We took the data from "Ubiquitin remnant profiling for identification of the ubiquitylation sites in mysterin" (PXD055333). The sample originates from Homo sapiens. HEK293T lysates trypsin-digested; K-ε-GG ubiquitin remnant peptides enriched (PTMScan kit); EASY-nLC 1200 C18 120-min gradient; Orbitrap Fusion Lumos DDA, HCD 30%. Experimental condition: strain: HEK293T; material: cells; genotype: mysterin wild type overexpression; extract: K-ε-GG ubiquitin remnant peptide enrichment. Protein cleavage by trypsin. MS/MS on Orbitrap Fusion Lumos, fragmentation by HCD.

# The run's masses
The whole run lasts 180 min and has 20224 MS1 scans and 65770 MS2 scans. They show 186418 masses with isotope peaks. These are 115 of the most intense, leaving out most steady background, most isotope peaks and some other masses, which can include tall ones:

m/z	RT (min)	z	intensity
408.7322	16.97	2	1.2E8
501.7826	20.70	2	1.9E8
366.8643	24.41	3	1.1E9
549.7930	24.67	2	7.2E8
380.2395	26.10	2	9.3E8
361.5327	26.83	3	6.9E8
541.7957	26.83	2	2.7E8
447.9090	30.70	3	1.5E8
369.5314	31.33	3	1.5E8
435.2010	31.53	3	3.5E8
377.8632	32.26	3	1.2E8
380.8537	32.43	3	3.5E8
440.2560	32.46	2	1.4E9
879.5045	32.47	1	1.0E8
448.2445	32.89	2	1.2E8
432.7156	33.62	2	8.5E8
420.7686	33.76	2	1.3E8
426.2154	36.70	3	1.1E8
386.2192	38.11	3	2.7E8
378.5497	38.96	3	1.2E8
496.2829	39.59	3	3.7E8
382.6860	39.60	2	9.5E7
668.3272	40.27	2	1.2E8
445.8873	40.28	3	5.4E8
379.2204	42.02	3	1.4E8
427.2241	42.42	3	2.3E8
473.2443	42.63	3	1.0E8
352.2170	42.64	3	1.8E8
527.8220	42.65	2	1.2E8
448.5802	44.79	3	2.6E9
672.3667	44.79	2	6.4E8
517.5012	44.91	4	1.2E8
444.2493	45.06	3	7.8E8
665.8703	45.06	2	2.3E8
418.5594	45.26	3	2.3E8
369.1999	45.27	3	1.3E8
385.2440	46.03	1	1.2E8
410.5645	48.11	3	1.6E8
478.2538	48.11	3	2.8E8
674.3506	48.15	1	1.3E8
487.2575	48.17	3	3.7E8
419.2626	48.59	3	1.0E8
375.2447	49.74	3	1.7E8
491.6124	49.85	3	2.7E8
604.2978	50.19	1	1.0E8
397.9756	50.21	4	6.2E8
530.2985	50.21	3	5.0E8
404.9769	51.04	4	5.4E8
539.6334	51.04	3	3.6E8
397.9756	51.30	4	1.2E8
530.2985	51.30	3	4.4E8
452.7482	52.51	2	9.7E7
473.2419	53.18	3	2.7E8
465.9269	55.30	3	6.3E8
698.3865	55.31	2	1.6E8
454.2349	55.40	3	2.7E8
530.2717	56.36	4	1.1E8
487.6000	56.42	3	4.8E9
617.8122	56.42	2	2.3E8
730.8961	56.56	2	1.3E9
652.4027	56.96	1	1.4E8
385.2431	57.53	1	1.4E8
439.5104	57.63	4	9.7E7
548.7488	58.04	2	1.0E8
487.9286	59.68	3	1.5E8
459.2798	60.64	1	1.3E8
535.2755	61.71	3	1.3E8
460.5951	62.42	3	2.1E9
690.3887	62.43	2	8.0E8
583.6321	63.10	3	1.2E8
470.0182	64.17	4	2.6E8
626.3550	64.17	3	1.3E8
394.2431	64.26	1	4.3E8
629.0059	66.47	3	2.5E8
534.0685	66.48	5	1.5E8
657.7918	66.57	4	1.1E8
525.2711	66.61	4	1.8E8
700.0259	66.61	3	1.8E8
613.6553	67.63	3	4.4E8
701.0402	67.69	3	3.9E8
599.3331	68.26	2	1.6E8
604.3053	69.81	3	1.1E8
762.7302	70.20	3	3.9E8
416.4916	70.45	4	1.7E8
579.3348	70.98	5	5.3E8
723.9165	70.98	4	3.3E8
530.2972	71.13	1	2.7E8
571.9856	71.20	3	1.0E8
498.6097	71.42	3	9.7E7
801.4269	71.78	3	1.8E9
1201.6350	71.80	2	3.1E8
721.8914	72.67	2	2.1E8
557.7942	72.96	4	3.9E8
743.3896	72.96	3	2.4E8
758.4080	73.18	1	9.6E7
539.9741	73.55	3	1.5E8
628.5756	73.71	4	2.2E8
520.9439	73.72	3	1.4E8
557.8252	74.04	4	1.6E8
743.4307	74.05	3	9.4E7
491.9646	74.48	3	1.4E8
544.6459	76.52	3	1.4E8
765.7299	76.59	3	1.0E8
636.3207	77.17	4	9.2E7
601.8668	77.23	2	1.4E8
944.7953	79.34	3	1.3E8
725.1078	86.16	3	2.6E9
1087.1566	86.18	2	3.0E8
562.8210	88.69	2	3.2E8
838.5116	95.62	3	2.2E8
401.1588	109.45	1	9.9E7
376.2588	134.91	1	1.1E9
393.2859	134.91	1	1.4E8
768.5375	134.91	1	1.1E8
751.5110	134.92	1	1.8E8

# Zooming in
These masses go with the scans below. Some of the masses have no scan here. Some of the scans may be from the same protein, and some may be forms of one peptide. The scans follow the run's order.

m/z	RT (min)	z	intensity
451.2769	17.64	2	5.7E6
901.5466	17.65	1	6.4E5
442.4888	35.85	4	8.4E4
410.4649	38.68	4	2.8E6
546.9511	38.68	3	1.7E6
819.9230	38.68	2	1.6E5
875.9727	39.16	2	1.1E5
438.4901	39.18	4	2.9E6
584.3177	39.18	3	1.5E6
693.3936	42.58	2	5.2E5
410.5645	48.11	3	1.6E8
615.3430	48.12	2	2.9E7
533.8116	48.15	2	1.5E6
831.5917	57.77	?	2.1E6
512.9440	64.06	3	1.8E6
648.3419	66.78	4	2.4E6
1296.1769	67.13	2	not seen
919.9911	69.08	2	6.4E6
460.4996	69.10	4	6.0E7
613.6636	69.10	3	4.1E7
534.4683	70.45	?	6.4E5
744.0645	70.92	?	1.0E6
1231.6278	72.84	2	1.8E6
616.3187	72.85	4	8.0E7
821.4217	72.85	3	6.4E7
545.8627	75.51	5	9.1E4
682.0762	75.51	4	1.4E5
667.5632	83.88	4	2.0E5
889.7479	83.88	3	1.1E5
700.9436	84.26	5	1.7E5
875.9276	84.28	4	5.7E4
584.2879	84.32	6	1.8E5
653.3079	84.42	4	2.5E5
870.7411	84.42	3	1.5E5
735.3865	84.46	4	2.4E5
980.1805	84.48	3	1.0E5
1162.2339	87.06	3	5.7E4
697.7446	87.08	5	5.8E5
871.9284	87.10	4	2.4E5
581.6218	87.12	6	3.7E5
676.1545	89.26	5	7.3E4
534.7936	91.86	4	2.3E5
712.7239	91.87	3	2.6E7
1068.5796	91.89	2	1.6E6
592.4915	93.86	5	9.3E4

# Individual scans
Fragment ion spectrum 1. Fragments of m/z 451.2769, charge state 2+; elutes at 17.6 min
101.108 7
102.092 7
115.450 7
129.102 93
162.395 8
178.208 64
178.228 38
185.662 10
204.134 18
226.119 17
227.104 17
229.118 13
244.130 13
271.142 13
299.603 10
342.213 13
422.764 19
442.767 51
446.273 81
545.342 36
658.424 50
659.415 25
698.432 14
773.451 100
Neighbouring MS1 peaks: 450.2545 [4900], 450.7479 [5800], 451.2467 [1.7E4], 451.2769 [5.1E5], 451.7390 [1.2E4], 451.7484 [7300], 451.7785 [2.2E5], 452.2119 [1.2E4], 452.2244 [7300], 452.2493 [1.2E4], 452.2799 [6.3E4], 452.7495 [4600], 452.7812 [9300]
Possible identities:
- KDLVK[GG]GK: high, 98%
Protein: E3 ubiquitin-protein ligase RNF213 (RNF213, Q63HN8)
Fragment annotation: 101.108 a1; 129.102 y1-H2O; 204.134 y2; 226.119 b2-H2O; 227.104 b2-NH3; 229.118 int. DL; 244.130 b2; 342.213 int. VK[GG]; 442.767 prec-NH3++; 446.273 y3; 545.342 y4; 658.424 y5; 698.432 b5; 773.451 y6

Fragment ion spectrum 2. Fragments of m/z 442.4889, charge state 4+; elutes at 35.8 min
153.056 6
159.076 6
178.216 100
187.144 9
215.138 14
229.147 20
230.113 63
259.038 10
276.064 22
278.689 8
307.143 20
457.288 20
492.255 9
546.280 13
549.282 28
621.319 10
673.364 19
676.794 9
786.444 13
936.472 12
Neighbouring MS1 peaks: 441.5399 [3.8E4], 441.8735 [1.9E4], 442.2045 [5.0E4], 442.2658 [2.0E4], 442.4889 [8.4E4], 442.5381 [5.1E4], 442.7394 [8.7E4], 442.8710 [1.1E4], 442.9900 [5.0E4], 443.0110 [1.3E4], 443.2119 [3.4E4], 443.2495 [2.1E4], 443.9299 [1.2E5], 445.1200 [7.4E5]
Possible identities:
- LQK[GG]VM[Oxidation]NHITDGPRK: low, 60%
- something unlisted: low, 40%
Protein: E3 ubiquitin-protein ligase RNF213 (RNF213, Q63HN8), if the peptide is right
Fragment annotation: 229.147 y4++; 457.288 y4; 673.364 y6; 786.444 y7

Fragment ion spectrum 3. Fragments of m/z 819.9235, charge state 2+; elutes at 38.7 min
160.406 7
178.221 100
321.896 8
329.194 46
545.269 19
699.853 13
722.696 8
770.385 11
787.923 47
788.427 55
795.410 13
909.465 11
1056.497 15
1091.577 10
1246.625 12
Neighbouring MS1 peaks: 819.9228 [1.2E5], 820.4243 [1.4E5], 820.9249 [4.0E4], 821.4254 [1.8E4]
Possible identities:
- LQK[GG]VM[Oxidation]NHITDGPR: fairly high, 90%
Protein: E3 ubiquitin-protein ligase RNF213 (RNF213, Q63HN8)
Fragment annotation: 329.194 y3; 545.269 y5; 787.923 prec-CH4SO++; 788.427 prec-CH4SO++ isotope; 795.410 y7; 909.465 y8; 1056.497 y9

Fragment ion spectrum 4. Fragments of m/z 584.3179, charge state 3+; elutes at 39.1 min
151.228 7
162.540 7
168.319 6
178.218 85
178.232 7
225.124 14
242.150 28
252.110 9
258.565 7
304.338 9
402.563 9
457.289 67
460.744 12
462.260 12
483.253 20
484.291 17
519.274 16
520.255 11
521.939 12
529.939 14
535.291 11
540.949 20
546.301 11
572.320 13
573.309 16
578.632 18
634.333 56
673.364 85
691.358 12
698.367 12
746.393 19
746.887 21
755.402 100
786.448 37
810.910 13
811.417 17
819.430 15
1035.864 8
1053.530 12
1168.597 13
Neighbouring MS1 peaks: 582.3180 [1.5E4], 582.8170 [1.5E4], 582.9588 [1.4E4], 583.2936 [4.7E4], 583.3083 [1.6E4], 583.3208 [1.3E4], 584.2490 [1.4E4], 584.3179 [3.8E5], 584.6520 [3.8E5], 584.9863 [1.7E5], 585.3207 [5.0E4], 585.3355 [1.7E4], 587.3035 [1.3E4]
Possible identities:
- LQK[GG]VMNHITDGPRK: high, 99%
Protein: E3 ubiquitin-protein ligase RNF213 (RNF213, Q63HN8)
Fragment annotation: 225.124 b2-NH3; 242.150 b2; 252.110 int. NH; 457.289 y4; 462.260 y8++; 483.253 b7++; 484.291 b3; 519.274 y9++; 572.320 y5; 634.333 y11++; 673.364 y6; 746.393 y12-H2O++; 746.887 y12-NH3++; 755.402 y12++; 786.448 y7; 810.910 y13-NH3++; 811.417 b6-NH3; 819.430 y13++; 1168.597 y10

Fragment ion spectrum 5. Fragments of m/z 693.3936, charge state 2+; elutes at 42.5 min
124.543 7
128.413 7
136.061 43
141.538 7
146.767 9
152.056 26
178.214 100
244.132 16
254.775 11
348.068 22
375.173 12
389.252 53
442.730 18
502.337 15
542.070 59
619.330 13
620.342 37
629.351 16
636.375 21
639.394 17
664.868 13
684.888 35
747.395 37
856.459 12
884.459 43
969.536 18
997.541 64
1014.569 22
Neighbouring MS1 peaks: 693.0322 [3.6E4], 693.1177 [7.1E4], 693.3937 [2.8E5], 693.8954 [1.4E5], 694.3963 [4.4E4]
Possible identities:
- RYLWQHLK[GG]K: medium, 65%
- RYLWQHLKK[GG]: very low, 30%
Protein: E3 ubiquitin-protein ligase RNF213 (RNF213, Q63HN8)
Fragment annotation for the first candidate: 389.252 y2; 442.730 b6++; 502.337 y3; 619.330 b4; 620.342 b8++; 639.394 y4; 684.888 prec-NH3++; 747.395 b5; 856.459 a6; 884.459 b6; 997.541 b7

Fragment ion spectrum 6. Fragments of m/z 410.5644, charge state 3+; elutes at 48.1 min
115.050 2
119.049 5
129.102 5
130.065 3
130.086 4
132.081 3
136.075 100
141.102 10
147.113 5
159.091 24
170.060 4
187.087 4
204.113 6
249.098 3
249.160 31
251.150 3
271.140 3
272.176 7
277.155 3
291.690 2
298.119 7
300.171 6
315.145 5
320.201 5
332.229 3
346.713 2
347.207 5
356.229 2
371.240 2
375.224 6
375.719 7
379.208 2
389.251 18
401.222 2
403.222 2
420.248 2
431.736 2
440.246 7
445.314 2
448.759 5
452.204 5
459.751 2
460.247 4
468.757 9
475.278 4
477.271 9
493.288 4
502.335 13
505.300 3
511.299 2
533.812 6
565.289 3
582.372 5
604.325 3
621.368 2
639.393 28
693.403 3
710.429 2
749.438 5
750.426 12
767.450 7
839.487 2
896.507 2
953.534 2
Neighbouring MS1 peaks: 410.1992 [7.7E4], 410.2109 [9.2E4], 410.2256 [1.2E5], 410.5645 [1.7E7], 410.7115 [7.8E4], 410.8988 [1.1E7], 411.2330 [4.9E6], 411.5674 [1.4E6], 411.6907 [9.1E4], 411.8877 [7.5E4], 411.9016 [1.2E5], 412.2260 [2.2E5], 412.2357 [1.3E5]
Possible identities:
- YLWQHLK[GG]K: high, 99%
Protein: E3 ubiquitin-protein ligase RNF213 (RNF213, Q63HN8)
Fragment annotation: 129.102 y1-H2O; 130.086 y1-NH3; 136.075 immonium Y; 147.113 y1; 159.091 immonium W; 249.160 a2; 251.150 int. HL; 272.176 int. LW-CO; 277.155 b2; 300.171 int. LW; 315.145 int. WQ; 320.201 y4++; 356.229 int. LK[GG]; 371.240 y2-H2O; 375.719 y5-NH3++; 379.208 int. QHL; 389.251 y2; 452.204 int. WQH; 468.757 y6-NH3++; 477.271 y6++; 493.288 int. HLK[GG]; 502.335 y3; 533.812 y7++; 565.289 int. LWQH; 639.393 y4; 750.426 y5-NH3; 767.450 y5; 953.534 y6

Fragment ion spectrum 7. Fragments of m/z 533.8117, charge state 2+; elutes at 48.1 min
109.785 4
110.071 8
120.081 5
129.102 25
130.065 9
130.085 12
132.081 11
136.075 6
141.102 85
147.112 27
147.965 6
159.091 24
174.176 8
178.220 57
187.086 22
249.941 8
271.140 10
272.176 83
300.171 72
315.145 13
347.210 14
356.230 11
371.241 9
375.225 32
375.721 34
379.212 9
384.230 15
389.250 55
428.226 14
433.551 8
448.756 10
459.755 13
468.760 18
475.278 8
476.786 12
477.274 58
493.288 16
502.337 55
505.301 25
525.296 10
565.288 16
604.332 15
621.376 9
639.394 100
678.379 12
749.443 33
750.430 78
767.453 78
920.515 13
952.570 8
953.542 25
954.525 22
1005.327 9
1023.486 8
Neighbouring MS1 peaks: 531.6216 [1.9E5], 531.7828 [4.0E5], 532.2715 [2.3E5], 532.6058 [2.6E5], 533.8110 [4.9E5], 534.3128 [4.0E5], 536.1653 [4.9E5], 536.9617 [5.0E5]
Relative to scan 6, the neutral mass is about 163.06 Da lighter. Shared peaks include scan 6's y1, y2, y3, y4, y5, y6 and y6++.
Possible identities:
- LWQHLK[GG]K: high, 99%
Protein: E3 ubiquitin-protein ligase RNF213 (RNF213, Q63HN8)
Fragment annotation: 110.071 immonium H; 129.102 y1-H2O; 130.085 y1-NH3; 147.112 y1; 159.091 immonium W; 272.176 a2; 300.171 b2; 315.145 int. WQ; 356.230 int. LK[GG]; 371.241 y2-H2O; 375.721 y5-NH3++; 379.212 int. QHL; 384.230 y5++; 389.250 y2; 428.226 b3; 468.760 y6-NH3++; 477.274 y6++; 493.288 int. HLK[GG]; 502.337 y3; 525.296 prec-NH3++; 565.288 b4; 639.394 y4; 678.379 b5; 750.430 y5-NH3; 767.453 y5; 920.515 b6; 953.542 y6

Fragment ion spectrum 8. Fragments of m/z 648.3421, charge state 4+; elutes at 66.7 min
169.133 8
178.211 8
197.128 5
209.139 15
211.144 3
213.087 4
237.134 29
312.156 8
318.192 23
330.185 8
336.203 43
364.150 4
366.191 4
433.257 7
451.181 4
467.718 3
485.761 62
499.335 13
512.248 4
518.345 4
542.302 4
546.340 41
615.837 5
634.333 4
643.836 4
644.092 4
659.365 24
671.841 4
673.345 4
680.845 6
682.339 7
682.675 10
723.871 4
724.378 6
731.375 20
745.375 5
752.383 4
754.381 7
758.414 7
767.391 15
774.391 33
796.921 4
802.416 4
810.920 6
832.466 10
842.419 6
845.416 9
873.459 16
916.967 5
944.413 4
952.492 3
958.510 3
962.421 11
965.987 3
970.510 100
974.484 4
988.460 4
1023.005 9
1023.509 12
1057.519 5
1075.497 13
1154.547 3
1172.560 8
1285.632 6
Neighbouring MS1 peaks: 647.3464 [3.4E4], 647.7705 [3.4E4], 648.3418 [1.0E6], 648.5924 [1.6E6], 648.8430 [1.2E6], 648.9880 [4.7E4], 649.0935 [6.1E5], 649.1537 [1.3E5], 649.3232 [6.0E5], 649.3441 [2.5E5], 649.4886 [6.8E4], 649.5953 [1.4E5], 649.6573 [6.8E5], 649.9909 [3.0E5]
Possible identities:
- K[GG]HVVPLPDGKSTDFLPVDC[Carbamidomethyl]PVR: low, 40%
- KHVVPLPDGK[GG]STDFLPVDC[Carbamidomethyl]PVR: very low, 15%
- something unlisted: low, 45%
Protein: E3 ubiquitin-protein ligase RNF213 (RNF213, Q63HN8), if the peptide is right
Fragment annotation for the first candidate: 643.836 prec-H2O++++; 644.092 prec-NH3++++; 745.375 y6; 767.391 y13++; 842.419 y7

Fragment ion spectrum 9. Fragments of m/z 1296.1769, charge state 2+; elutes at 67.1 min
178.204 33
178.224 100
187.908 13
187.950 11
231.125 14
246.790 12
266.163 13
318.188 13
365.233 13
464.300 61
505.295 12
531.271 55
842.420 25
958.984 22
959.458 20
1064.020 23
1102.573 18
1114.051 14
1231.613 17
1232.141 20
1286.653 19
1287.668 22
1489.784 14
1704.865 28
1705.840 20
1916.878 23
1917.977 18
Possible identities:
- KHVVPLPDGK[GG]STDFLPVDC[Carbamidomethyl]PVR selected as M+1: fairly high, 90%
Protein: E3 ubiquitin-protein ligase RNF213 (RNF213, Q63HN8)
Fragment annotation: 266.163 b2; 365.233 b3; 464.300 b4; 531.271 y4; 842.420 y7; 1064.020 y18++; 1102.573 y9; 1231.613 y21++; 1286.653 prec-H2O++; 1704.865 y14

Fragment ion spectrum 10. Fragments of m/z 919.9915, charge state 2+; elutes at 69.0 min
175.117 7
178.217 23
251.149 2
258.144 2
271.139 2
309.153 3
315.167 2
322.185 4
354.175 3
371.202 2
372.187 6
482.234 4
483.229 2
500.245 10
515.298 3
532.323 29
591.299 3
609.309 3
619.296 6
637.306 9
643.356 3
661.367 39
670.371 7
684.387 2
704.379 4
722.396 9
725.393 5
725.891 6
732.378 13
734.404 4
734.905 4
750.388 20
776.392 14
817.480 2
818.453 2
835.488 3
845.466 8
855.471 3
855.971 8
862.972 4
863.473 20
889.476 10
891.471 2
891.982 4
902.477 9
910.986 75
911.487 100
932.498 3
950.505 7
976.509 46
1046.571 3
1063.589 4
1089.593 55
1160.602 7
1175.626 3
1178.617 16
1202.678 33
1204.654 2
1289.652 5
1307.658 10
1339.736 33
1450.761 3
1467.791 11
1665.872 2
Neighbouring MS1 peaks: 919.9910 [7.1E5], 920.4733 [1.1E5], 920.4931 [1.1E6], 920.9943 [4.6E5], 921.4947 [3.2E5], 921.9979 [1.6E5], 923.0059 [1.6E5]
Possible identities:
- EK[GG]QHLLSIDEPLFR: high, 99%
Protein: E3 ubiquitin-protein ligase RNF213 (RNF213, Q63HN8)
Fragment annotation: 175.117 y1; 251.149 int. HL; 322.185 y2; 354.175 b2-H2O; 371.202 int. K[GG]Q; 372.187 b2; 482.234 b3-H2O; 500.245 b3; 515.298 y4-NH3; 532.323 y4; 609.309 a4; 619.296 b4-H2O; 637.306 b4; 643.356 y5-H2O; 661.367 y5; 670.371 y11++; 722.396 a5; 725.393 y12-H2O++; 725.891 y12-NH3++; 732.378 b5-H2O; 734.404 y12++; 734.905 y12++ isotope; 750.388 b5; 776.392 y6; 845.466 b6-H2O; 855.471 y13++; 863.473 b6; 889.476 y7; 910.986 prec-H2O++; 911.487 prec-H2O++ isotope; 932.498 b7-H2O; 950.505 b7; 976.509 y8; 1046.571 b8-NH3; 1063.589 b8; 1089.593 y9; 1160.602 b9-H2O; 1178.617 b9; 1202.678 y10; 1289.652 b10-H2O; 1307.658 b10; 1339.736 y11; 1450.761 y12-NH3; 1467.791 y12

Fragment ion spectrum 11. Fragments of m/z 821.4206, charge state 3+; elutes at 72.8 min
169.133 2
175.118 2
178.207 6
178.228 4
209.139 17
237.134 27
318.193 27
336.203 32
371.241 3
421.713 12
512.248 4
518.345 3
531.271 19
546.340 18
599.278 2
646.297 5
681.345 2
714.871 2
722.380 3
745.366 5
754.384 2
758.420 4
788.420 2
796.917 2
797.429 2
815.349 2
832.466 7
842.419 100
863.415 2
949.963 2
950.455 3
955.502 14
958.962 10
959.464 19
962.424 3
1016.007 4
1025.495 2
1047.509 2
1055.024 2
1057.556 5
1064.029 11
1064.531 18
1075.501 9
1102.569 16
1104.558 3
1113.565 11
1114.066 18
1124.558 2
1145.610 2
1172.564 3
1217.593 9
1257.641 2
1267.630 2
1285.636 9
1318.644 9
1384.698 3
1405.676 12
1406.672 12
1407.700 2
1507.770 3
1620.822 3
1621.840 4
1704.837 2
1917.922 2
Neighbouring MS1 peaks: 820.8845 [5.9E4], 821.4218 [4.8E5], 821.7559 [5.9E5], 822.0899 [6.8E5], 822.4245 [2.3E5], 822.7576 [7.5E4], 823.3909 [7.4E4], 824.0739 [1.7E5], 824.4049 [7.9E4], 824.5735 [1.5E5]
Possible identities:
- HVVPLPDGK[GG]STDFLPVDC[Carbamidomethyl]PVR: high, 99%
Protein: E3 ubiquitin-protein ligase RNF213 (RNF213, Q63HN8)
Fragment annotation: 175.118 y1; 209.139 a2; 237.134 b2; 318.193 b3-H2O; 336.203 b3; 371.241 y3; 421.713 y7++; 512.248 int. PDGK[GG]; 518.345 a5; 531.271 y4; 546.340 b5; 599.278 int. PDGK[GG]S; 646.297 y5; 722.380 int. PLPDGK[GG]; 745.366 y6; 754.384 b13++; 758.420 b7; 797.429 b8-H2O; 842.419 y7; 949.963 y16-H2O++; 950.455 y16-NH3++; 955.502 y8; 958.962 y16++; 959.464 y16++ isotope; 1055.024 y18-H2O++; 1064.029 y18++; 1064.531 y18++ isotope; 1102.569 y9; 1104.558 y19-H2O++; 1113.565 y19++; 1114.066 y19++ isotope; 1217.593 y10; 1318.644 y11; 1405.676 y12; 1406.672 y12 isotope; 1704.837 y14

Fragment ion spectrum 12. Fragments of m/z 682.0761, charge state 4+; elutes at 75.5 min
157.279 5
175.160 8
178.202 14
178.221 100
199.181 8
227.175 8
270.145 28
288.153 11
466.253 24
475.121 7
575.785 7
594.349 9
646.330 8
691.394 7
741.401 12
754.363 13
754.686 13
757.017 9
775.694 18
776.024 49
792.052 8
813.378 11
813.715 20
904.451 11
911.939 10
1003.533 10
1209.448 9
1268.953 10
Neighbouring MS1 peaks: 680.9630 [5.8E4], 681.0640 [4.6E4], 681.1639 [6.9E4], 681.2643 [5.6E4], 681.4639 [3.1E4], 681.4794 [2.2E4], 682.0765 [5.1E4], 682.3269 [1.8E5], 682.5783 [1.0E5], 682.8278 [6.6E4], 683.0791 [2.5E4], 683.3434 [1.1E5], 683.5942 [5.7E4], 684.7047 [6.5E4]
Possible identities:
- SSLLGSGDWHQYYDIVYM[Oxidation]KPHGR: fairly high, 90%
Protein: E3 ubiquitin-protein ligase RNF213 (RNF213, Q63HN8)
Fragment annotation: 270.145 b3-H2O; 288.153 b3; 466.253 y4; 594.349 y5; 775.694 y19+++; 776.024 y19+++ isotope; 813.378 y20+++; 813.715 y20+++ isotope; 904.451 y7; 911.939 y14++; 1003.533 y8

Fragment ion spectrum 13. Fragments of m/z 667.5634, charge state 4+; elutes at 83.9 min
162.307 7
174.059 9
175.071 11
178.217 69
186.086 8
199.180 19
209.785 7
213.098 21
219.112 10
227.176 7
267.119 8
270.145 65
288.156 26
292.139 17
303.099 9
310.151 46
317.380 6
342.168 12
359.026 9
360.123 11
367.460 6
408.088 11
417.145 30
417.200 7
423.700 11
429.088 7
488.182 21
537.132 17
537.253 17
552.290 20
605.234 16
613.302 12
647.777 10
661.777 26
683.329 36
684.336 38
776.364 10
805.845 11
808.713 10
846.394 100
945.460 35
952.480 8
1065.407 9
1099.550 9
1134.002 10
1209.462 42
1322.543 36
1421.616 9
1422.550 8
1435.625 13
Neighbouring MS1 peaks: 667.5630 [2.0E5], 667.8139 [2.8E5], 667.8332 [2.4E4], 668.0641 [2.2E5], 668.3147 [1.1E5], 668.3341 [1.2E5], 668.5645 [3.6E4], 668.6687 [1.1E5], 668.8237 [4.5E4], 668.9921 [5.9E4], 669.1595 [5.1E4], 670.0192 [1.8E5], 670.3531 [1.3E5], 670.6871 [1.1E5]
Possible identities:
- SSLLGSGDWHQYYDIVYMK[GG]PHG: fairly high, 90%
Protein: E3 ubiquitin-protein ligase RNF213 (RNF213, Q63HN8)
Fragment annotation: 175.071 b2; 199.180 int. LL-CO; 213.098 y2; 227.176 int. LL; 270.145 b3-H2O; 288.156 b3; 292.139 y3-H2O; 310.151 y3; 342.168 y5++; 423.700 y6++; 537.253 int. YMK[GG]; 552.290 y4; 683.329 y5; 846.394 y6; 945.460 y7; 1134.002 y18++

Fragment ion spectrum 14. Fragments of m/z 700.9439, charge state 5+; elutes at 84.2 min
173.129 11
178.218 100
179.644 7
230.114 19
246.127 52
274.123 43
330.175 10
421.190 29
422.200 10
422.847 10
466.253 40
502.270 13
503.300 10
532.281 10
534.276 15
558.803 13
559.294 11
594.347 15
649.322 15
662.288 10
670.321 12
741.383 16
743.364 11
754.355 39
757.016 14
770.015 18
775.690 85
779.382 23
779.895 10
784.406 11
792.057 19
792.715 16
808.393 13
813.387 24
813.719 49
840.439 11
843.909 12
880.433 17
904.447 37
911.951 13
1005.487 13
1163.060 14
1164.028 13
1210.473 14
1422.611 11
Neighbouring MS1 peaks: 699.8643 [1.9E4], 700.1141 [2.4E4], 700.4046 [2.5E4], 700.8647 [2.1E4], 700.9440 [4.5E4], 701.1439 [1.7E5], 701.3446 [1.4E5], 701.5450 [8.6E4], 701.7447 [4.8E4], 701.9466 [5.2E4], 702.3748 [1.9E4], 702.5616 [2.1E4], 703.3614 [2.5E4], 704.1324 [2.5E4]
Compared with scan 12, the neutral mass is about 775.41 Da heavier. The peaks in common include scan 12's y4, y5, y7, y14++, y19+++ and y20+++.
Possible identities:
- C[Carbamidomethyl]LFIK[GG]SSLLGSGDWHQYYDIVYM[Oxidation]KPHGR: high, 99%
Protein: E3 ubiquitin-protein ligase RNF213 (RNF213, Q63HN8)
Fragment annotation: 246.127 a2; 274.123 b2; 330.175 int. K[GG]S; 421.190 b3; 466.253 y4; 503.300 int. FIK[GG]; 532.281 b8++; 534.276 b4; 558.803 y9++; 594.347 y5; 670.321 y15+++; 741.383 y6; 775.690 y19+++; 779.382 y12++; 813.387 y20+++; 813.719 y20+++ isotope; 904.447 y7; 911.951 y14++

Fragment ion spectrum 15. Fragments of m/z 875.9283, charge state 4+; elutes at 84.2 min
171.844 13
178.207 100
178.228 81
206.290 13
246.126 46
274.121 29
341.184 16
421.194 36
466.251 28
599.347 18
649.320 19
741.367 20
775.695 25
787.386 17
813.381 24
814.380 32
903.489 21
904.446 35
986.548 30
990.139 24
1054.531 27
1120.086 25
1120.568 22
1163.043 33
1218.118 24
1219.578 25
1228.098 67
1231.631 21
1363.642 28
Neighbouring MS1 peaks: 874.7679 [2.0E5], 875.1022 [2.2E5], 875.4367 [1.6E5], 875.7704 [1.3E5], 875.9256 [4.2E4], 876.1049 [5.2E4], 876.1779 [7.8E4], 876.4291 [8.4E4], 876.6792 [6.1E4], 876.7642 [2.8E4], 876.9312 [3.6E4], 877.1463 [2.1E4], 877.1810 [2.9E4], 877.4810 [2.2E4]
Same neutral mass as scan 14, at another charge and at about the same time. Recurring here: scan 14's b2, b3, y4, y7, y19+++ and y20+++.
Possible identities:
- C[Carbamidomethyl]LFIK[GG]SSLLGSGDWHQYYDIVYM[Oxidation]KPHGR: fairly high, 90%
Protein: E3 ubiquitin-protein ligase RNF213 (RNF213, Q63HN8)
Fragment annotation: 246.126 a2; 274.121 b2; 421.194 b3; 466.251 y4; 775.695 y19+++; 813.381 y20+++; 904.446 y7; 1163.043 y19++; 1219.578 y20++; 1231.631 y10

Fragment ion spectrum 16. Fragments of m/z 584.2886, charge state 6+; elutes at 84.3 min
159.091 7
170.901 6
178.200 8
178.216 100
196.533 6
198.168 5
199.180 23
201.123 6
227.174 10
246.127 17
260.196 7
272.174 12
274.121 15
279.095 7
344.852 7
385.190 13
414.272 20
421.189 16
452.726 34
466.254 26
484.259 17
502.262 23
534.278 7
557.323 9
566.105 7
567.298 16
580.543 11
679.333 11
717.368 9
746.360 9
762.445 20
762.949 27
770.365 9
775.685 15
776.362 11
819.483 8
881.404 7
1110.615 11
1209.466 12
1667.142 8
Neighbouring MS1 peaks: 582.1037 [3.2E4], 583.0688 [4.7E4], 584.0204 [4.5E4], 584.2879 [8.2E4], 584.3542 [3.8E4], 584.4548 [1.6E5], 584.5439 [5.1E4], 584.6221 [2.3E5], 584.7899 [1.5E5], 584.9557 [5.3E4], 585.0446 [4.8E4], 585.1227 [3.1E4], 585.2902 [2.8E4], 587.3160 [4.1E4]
Same neutral mass as scan 15, in a different charge state and at about the same time. Shared peaks include that scan's b2, b3, y4 and y19+++.
Possible identities:
- C[Carbamidomethyl]LFIK[GG]SSLLGSGDWHQYYDIVYM[Oxidation]KPHGR: fairly high, 85%
- something unlisted: very low, 15%
Protein: E3 ubiquitin-protein ligase RNF213 (RNF213, Q63HN8)
Fragment annotation: 159.091 immonium W; 246.127 a2; 274.121 b2; 421.189 b3; 452.726 y7++; 466.254 y4; 502.262 y8++; 534.278 b4; 770.365 y12-H2O++; 775.685 y19+++

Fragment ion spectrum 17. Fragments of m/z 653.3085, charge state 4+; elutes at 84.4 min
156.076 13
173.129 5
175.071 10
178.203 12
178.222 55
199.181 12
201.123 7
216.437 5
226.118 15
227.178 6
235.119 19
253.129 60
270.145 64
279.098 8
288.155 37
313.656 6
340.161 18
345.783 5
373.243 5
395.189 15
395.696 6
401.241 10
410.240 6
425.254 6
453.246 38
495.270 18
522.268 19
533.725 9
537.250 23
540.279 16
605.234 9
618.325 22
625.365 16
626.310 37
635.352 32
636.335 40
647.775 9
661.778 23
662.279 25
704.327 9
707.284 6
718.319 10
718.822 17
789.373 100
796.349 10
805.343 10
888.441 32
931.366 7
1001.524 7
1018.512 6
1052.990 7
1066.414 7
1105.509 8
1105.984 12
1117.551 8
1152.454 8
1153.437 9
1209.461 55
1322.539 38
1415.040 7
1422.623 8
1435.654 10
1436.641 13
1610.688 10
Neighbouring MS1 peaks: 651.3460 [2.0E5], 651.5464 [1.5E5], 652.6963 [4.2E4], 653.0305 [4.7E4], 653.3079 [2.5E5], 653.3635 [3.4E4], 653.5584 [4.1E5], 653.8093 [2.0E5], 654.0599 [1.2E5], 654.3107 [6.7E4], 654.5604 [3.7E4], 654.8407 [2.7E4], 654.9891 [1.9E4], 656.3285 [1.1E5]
Relative to scan 13, the neutral mass is about 57.02 Da lighter. The peaks in common include that scan's b2 and b3. Shifted by that mass, divided by the ion's charge: scan 13's y2 to 156.076 (y1 here), y3 to 253.129 (y2 here), y4 to 495.270 (y3 here), y5 to 626.310 (y4 here), y5++ to 313.656 (y4++ here).
Possible identities:
- SSLLGSGDWHQYYDIVYMK[GG]PH: high, 99%
Protein: E3 ubiquitin-protein ligase RNF213 (RNF213, Q63HN8)
Fragment annotation: 156.076 y1; 175.071 b2; 235.119 y2-H2O; 253.129 y2; 270.145 b3-H2O; 288.155 b3; 313.656 y4++; 373.243 a4; 395.189 y5++; 401.241 b4; 495.270 y3; 537.250 int. YMK[GG]; 626.310 y4; 718.319 y16+++; 789.373 y5; 796.349 b14-H2O++; 805.343 b14++; 888.441 y6; 1001.524 y7; 1105.509 y17++

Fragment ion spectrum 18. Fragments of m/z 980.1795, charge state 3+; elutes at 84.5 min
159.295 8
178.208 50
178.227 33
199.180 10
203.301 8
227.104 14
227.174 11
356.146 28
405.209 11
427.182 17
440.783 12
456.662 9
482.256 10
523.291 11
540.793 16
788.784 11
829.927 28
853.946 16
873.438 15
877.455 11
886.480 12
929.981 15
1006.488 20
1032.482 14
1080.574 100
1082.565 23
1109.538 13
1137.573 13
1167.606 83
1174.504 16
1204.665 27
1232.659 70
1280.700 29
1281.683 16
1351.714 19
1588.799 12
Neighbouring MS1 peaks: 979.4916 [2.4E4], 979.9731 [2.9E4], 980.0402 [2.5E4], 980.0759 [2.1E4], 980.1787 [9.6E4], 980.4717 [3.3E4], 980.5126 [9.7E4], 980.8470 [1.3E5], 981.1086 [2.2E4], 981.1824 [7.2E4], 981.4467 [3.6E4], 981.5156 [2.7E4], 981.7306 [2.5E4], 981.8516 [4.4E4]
Possible identities:
- LLDTYRDK[GG]IPEEALSPSYLTVC[Carbamidomethyl]LK: fairly high, 90%
Protein: E3 ubiquitin-protein ligase RNF213 (RNF213, Q63HN8)
Fragment annotation: 199.180 a2; 227.104 int. PE; 227.174 b2; 356.146 int. PEE; 427.182 int. PEEA; 540.793 y9++; 829.927 b13++; 853.946 y15++; 877.455 b7; 886.480 b14++; 929.981 b15++; 1080.574 y9; 1167.606 y10; 1204.665 a9; 1232.659 b9; 1280.700 y11; 1351.714 y12

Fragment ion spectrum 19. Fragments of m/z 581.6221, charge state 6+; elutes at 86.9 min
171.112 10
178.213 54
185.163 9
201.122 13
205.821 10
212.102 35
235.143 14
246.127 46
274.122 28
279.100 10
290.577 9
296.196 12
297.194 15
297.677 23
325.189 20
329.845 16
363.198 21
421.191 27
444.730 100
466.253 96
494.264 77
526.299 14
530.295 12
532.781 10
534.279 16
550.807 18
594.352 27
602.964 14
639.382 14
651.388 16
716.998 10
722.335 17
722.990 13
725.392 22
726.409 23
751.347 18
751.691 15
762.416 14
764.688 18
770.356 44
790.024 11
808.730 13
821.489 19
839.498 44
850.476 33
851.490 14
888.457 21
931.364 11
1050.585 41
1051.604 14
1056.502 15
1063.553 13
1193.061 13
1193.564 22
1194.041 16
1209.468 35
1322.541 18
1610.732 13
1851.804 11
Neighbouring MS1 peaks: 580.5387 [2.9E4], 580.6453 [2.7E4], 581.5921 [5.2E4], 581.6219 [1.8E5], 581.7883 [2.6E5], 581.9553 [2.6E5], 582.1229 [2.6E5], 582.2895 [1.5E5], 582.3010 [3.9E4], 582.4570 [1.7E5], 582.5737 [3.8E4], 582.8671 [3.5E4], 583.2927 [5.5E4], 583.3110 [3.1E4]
Relative to scan 14, this peptide measures about 15.99 Da lighter. Shared peaks include scan 14's b2, b3, b4, y4 and y5. Shifted by that mass, divided by the ion's charge: scan 14's y6 to 725.392, y7 to 888.457, y9++ to 550.807, y19+++ to 770.356.
Possible identities:
- C[Carbamidomethyl]LFIK[GG]SSLLGSGDWHQYYDIVYMKPHGR: high, 99%
Protein: E3 ubiquitin-protein ligase RNF213 (RNF213, Q63HN8)
Fragment annotation: 171.112 int. LG; 201.122 int. SL; 246.127 a2; 274.122 b2; 279.100 int. YD; 297.677 y5++; 329.845 y8+++; 363.198 y6++; 421.191 b3; 444.730 y7++; 466.253 y4; 494.264 y8++; 530.295 int. IK[GG]SS; 534.279 b4; 550.807 y9++; 594.352 y5; 602.964 y14+++; 722.335 y17+++; 725.392 y6; 751.347 y18+++; 770.356 y19+++; 888.457 y7; 1063.553 b8; 1193.061 b19++; 1193.564 b19++ isotope

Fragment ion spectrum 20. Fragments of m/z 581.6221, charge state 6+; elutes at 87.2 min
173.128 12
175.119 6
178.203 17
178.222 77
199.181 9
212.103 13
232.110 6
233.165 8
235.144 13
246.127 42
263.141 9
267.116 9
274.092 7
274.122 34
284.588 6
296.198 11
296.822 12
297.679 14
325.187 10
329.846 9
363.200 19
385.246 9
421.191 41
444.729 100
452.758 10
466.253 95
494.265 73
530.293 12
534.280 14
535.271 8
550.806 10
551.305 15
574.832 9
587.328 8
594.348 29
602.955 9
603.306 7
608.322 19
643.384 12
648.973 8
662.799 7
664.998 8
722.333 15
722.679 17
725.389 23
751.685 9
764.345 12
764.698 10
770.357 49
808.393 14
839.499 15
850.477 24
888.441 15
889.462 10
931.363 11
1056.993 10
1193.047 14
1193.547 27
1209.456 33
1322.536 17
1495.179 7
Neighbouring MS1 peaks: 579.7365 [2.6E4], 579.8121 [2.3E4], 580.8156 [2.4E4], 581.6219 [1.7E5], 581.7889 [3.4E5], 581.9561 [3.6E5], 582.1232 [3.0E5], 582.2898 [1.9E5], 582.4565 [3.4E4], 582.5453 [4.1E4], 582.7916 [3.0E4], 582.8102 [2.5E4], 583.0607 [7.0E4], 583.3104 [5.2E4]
The same precursor as scan 19 and at about the same time. Recurring here: that scan's y7, y7++, y8++, y8+++, y9++, y14+++, y17+++ and y19+++.
Possible identities:
- C[Carbamidomethyl]LFIK[GG]SSLLGSGDWHQYYDIVYMKPHGR: high, 99%
Protein: E3 ubiquitin-protein ligase RNF213 (RNF213, Q63HN8)
Fragment annotation: 175.119 y1; 235.144 int. VY-CO; 246.127 a2; 263.141 int. VY; 274.122 b2; 296.822 y7+++; 297.679 y5++; 329.846 y8+++; 363.200 y6++; 421.191 b3; 444.729 y7++; 466.253 y4; 494.265 y8++; 530.293 int. IK[GG]SS; 534.280 b4; 550.806 y9++; 594.348 y5; 602.955 y14+++; 608.322 y10++; 664.998 y15+++; 722.333 y17+++; 725.389 y6; 770.357 y19+++; 888.441 y7; 1193.047 b19++; 1193.547 b19++ isotope

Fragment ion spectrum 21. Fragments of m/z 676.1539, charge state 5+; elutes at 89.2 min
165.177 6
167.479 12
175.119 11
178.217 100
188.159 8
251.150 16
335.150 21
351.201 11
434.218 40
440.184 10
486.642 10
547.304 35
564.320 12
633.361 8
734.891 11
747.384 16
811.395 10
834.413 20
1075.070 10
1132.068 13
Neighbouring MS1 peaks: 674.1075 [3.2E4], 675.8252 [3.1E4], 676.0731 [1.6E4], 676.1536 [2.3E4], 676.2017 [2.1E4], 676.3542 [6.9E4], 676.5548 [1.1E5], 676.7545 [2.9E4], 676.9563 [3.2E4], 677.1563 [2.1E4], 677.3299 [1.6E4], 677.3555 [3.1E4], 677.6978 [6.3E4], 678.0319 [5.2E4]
Possible identities:
- LHEAIC[Carbamidomethyl]SSTK[GG]LLK[GG]FYELPALSAEIVC[Carbamidomethyl]R: very low, 35%
- something unlisted: medium, 65%
Protein: E3 ubiquitin-protein ligase RNF213 (RNF213, Q63HN8), if the peptide is right
Fragment annotation: 175.119 y1; 251.150 b2; 335.150 y2; 434.218 y3; 440.184 int. FYE; 547.304 y4; 564.320 b5; 747.384 y6; 834.413 y7

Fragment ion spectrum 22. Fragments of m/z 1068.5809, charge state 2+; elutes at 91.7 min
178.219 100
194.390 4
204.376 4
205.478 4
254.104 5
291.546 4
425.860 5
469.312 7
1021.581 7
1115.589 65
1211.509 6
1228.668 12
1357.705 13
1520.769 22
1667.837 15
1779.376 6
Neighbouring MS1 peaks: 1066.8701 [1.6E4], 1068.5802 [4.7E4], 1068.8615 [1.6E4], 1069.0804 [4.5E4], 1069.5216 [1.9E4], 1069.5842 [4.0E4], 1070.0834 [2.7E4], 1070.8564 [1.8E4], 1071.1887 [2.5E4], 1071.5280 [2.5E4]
Possible identities:
- LLK[GG]FYELPALSAEIVC[Carbamidomethyl]R: fairly high, 90%
Protein: E3 ubiquitin-protein ligase RNF213 (RNF213, Q63HN8)
Fragment annotation: 469.312 b3; 1021.581 b7; 1115.589 y10; 1228.668 y11; 1357.705 y12; 1520.769 y13; 1667.837 y14

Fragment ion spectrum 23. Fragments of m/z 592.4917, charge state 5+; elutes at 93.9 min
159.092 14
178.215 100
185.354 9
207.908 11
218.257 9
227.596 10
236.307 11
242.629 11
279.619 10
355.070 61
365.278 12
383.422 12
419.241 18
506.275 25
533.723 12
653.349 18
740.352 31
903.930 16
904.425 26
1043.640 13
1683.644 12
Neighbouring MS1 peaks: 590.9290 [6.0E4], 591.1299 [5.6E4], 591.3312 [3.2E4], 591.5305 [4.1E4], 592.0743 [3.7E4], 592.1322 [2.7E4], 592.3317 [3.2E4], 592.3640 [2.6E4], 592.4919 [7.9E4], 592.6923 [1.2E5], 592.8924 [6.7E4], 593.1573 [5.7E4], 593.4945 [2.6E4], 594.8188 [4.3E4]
Possible identities:
- HK[GG]DAWRQPEDTWAALEGLSFSPFR: low, 60%
- something unlisted: low, 40%
Protein: E3 ubiquitin-protein ligase RNF213 (RNF213, Q63HN8), if the peptide is right
Fragment annotation: 159.092 immonium W; 419.241 y3; 506.275 y4; 653.349 y5; 740.352 b18+++; 903.930 b14++; 904.425 y16-H2O++

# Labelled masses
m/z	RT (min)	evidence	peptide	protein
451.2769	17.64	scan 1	KDLVK[GG]GK	RNF213
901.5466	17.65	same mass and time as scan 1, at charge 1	KDLVK[GG]GK	RNF213
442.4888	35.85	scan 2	LQK[GG]VM[Oxidation]NHITDGPRK (uncertain)	RNF213, if the peptide is right
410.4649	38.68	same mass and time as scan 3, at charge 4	LQK[GG]VM[Oxidation]NHITDGPR	RNF213
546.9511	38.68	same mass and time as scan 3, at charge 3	LQK[GG]VM[Oxidation]NHITDGPR	RNF213
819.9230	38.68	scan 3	LQK[GG]VM[Oxidation]NHITDGPR	RNF213
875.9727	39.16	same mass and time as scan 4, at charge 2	LQK[GG]VMNHITDGPRK	RNF213
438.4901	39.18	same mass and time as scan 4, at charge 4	LQK[GG]VMNHITDGPRK	RNF213
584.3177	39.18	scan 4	LQK[GG]VMNHITDGPRK	RNF213
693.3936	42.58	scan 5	RYLWQHLK[GG]K (site uncertain)	RNF213
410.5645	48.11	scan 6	YLWQHLK[GG]K	RNF213
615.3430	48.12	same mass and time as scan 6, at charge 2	YLWQHLK[GG]K	RNF213
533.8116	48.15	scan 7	LWQHLK[GG]K	RNF213
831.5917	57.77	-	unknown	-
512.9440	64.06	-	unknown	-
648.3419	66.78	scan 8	K[GG]HVVPLPDGKSTDFLPVDC[Carbamidomethyl]PVR (only a guess)	RNF213, if the peptide is right
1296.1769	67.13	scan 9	KHVVPLPDGK[GG]STDFLPVDC[Carbamidomethyl]PVR selected as M+1	RNF213
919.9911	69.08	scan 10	EK[GG]QHLLSIDEPLFR	RNF213
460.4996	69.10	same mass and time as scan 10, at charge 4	EK[GG]QHLLSIDEPLFR	RNF213
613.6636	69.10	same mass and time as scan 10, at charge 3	EK[GG]QHLLSIDEPLFR	RNF213
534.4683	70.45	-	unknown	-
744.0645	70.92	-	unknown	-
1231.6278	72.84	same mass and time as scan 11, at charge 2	HVVPLPDGK[GG]STDFLPVDC[Carbamidomethyl]PVR	RNF213
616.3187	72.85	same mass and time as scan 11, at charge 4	HVVPLPDGK[GG]STDFLPVDC[Carbamidomethyl]PVR	RNF213
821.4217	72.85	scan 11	HVVPLPDGK[GG]STDFLPVDC[Carbamidomethyl]PVR	RNF213
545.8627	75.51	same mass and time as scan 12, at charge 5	SSLLGSGDWHQYYDIVYM[Oxidation]KPHGR	RNF213
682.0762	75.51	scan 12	SSLLGSGDWHQYYDIVYM[Oxidation]KPHGR	RNF213
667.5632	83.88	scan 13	SSLLGSGDWHQYYDIVYMK[GG]PHG	RNF213
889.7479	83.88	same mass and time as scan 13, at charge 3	SSLLGSGDWHQYYDIVYMK[GG]PHG	RNF213
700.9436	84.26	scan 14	C[Carbamidomethyl]LFIK[GG]SSLLGSGDWHQYYDIVYM[Oxidation]KPHGR	RNF213
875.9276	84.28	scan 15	C[Carbamidomethyl]LFIK[GG]SSLLGSGDWHQYYDIVYM[Oxidation]KPHGR	RNF213
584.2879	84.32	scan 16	C[Carbamidomethyl]LFIK[GG]SSLLGSGDWHQYYDIVYM[Oxidation]KPHGR	RNF213
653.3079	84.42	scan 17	SSLLGSGDWHQYYDIVYMK[GG]PH	RNF213
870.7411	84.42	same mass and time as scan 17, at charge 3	SSLLGSGDWHQYYDIVYMK[GG]PH	RNF213
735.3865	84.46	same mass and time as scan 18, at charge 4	LLDTYRDK[GG]IPEEALSPSYLTVC[Carbamidomethyl]LK	RNF213
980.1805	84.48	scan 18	LLDTYRDK[GG]IPEEALSPSYLTVC[Carbamidomethyl]LK	RNF213
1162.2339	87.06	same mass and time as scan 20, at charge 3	C[Carbamidomethyl]LFIK[GG]SSLLGSGDWHQYYDIVYMKPHGR	RNF213
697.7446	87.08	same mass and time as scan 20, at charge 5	C[Carbamidomethyl]LFIK[GG]SSLLGSGDWHQYYDIVYMKPHGR	RNF213
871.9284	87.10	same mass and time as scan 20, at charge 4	C[Carbamidomethyl]LFIK[GG]SSLLGSGDWHQYYDIVYMKPHGR	RNF213
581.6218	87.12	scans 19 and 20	C[Carbamidomethyl]LFIK[GG]SSLLGSGDWHQYYDIVYMKPHGR	RNF213
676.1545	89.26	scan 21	LHEAIC[Carbamidomethyl]SSTK[GG]LLK[GG]FYELPALSAEIVC[Carbamidomethyl]R (only a guess)	RNF213, if the peptide is right
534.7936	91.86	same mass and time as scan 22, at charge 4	LLK[GG]FYELPALSAEIVC[Carbamidomethyl]R	RNF213
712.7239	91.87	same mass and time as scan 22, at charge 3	LLK[GG]FYELPALSAEIVC[Carbamidomethyl]R	RNF213
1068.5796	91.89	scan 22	LLK[GG]FYELPALSAEIVC[Carbamidomethyl]R	RNF213
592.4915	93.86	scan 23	HK[GG]DAWRQPEDTWAALEGLSFSPFR (uncertain)	RNF213, if the peptide is right

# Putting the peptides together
- Scans 1, 3, 4, 5, 6, 7, 9, 10, 11, 12, 13, 14, 15, 16, 17, 18, 19, 20 and 22: 15 peptides of E3 ubiquitin-protein ligase RNF213 (RNF213, Q63HN8). These scans cover residues 479-526, 588-617, 746-759, 827-850 and 861-877 of its 5207 residues. Scans 2, 8, 21 and 23 may belong here too.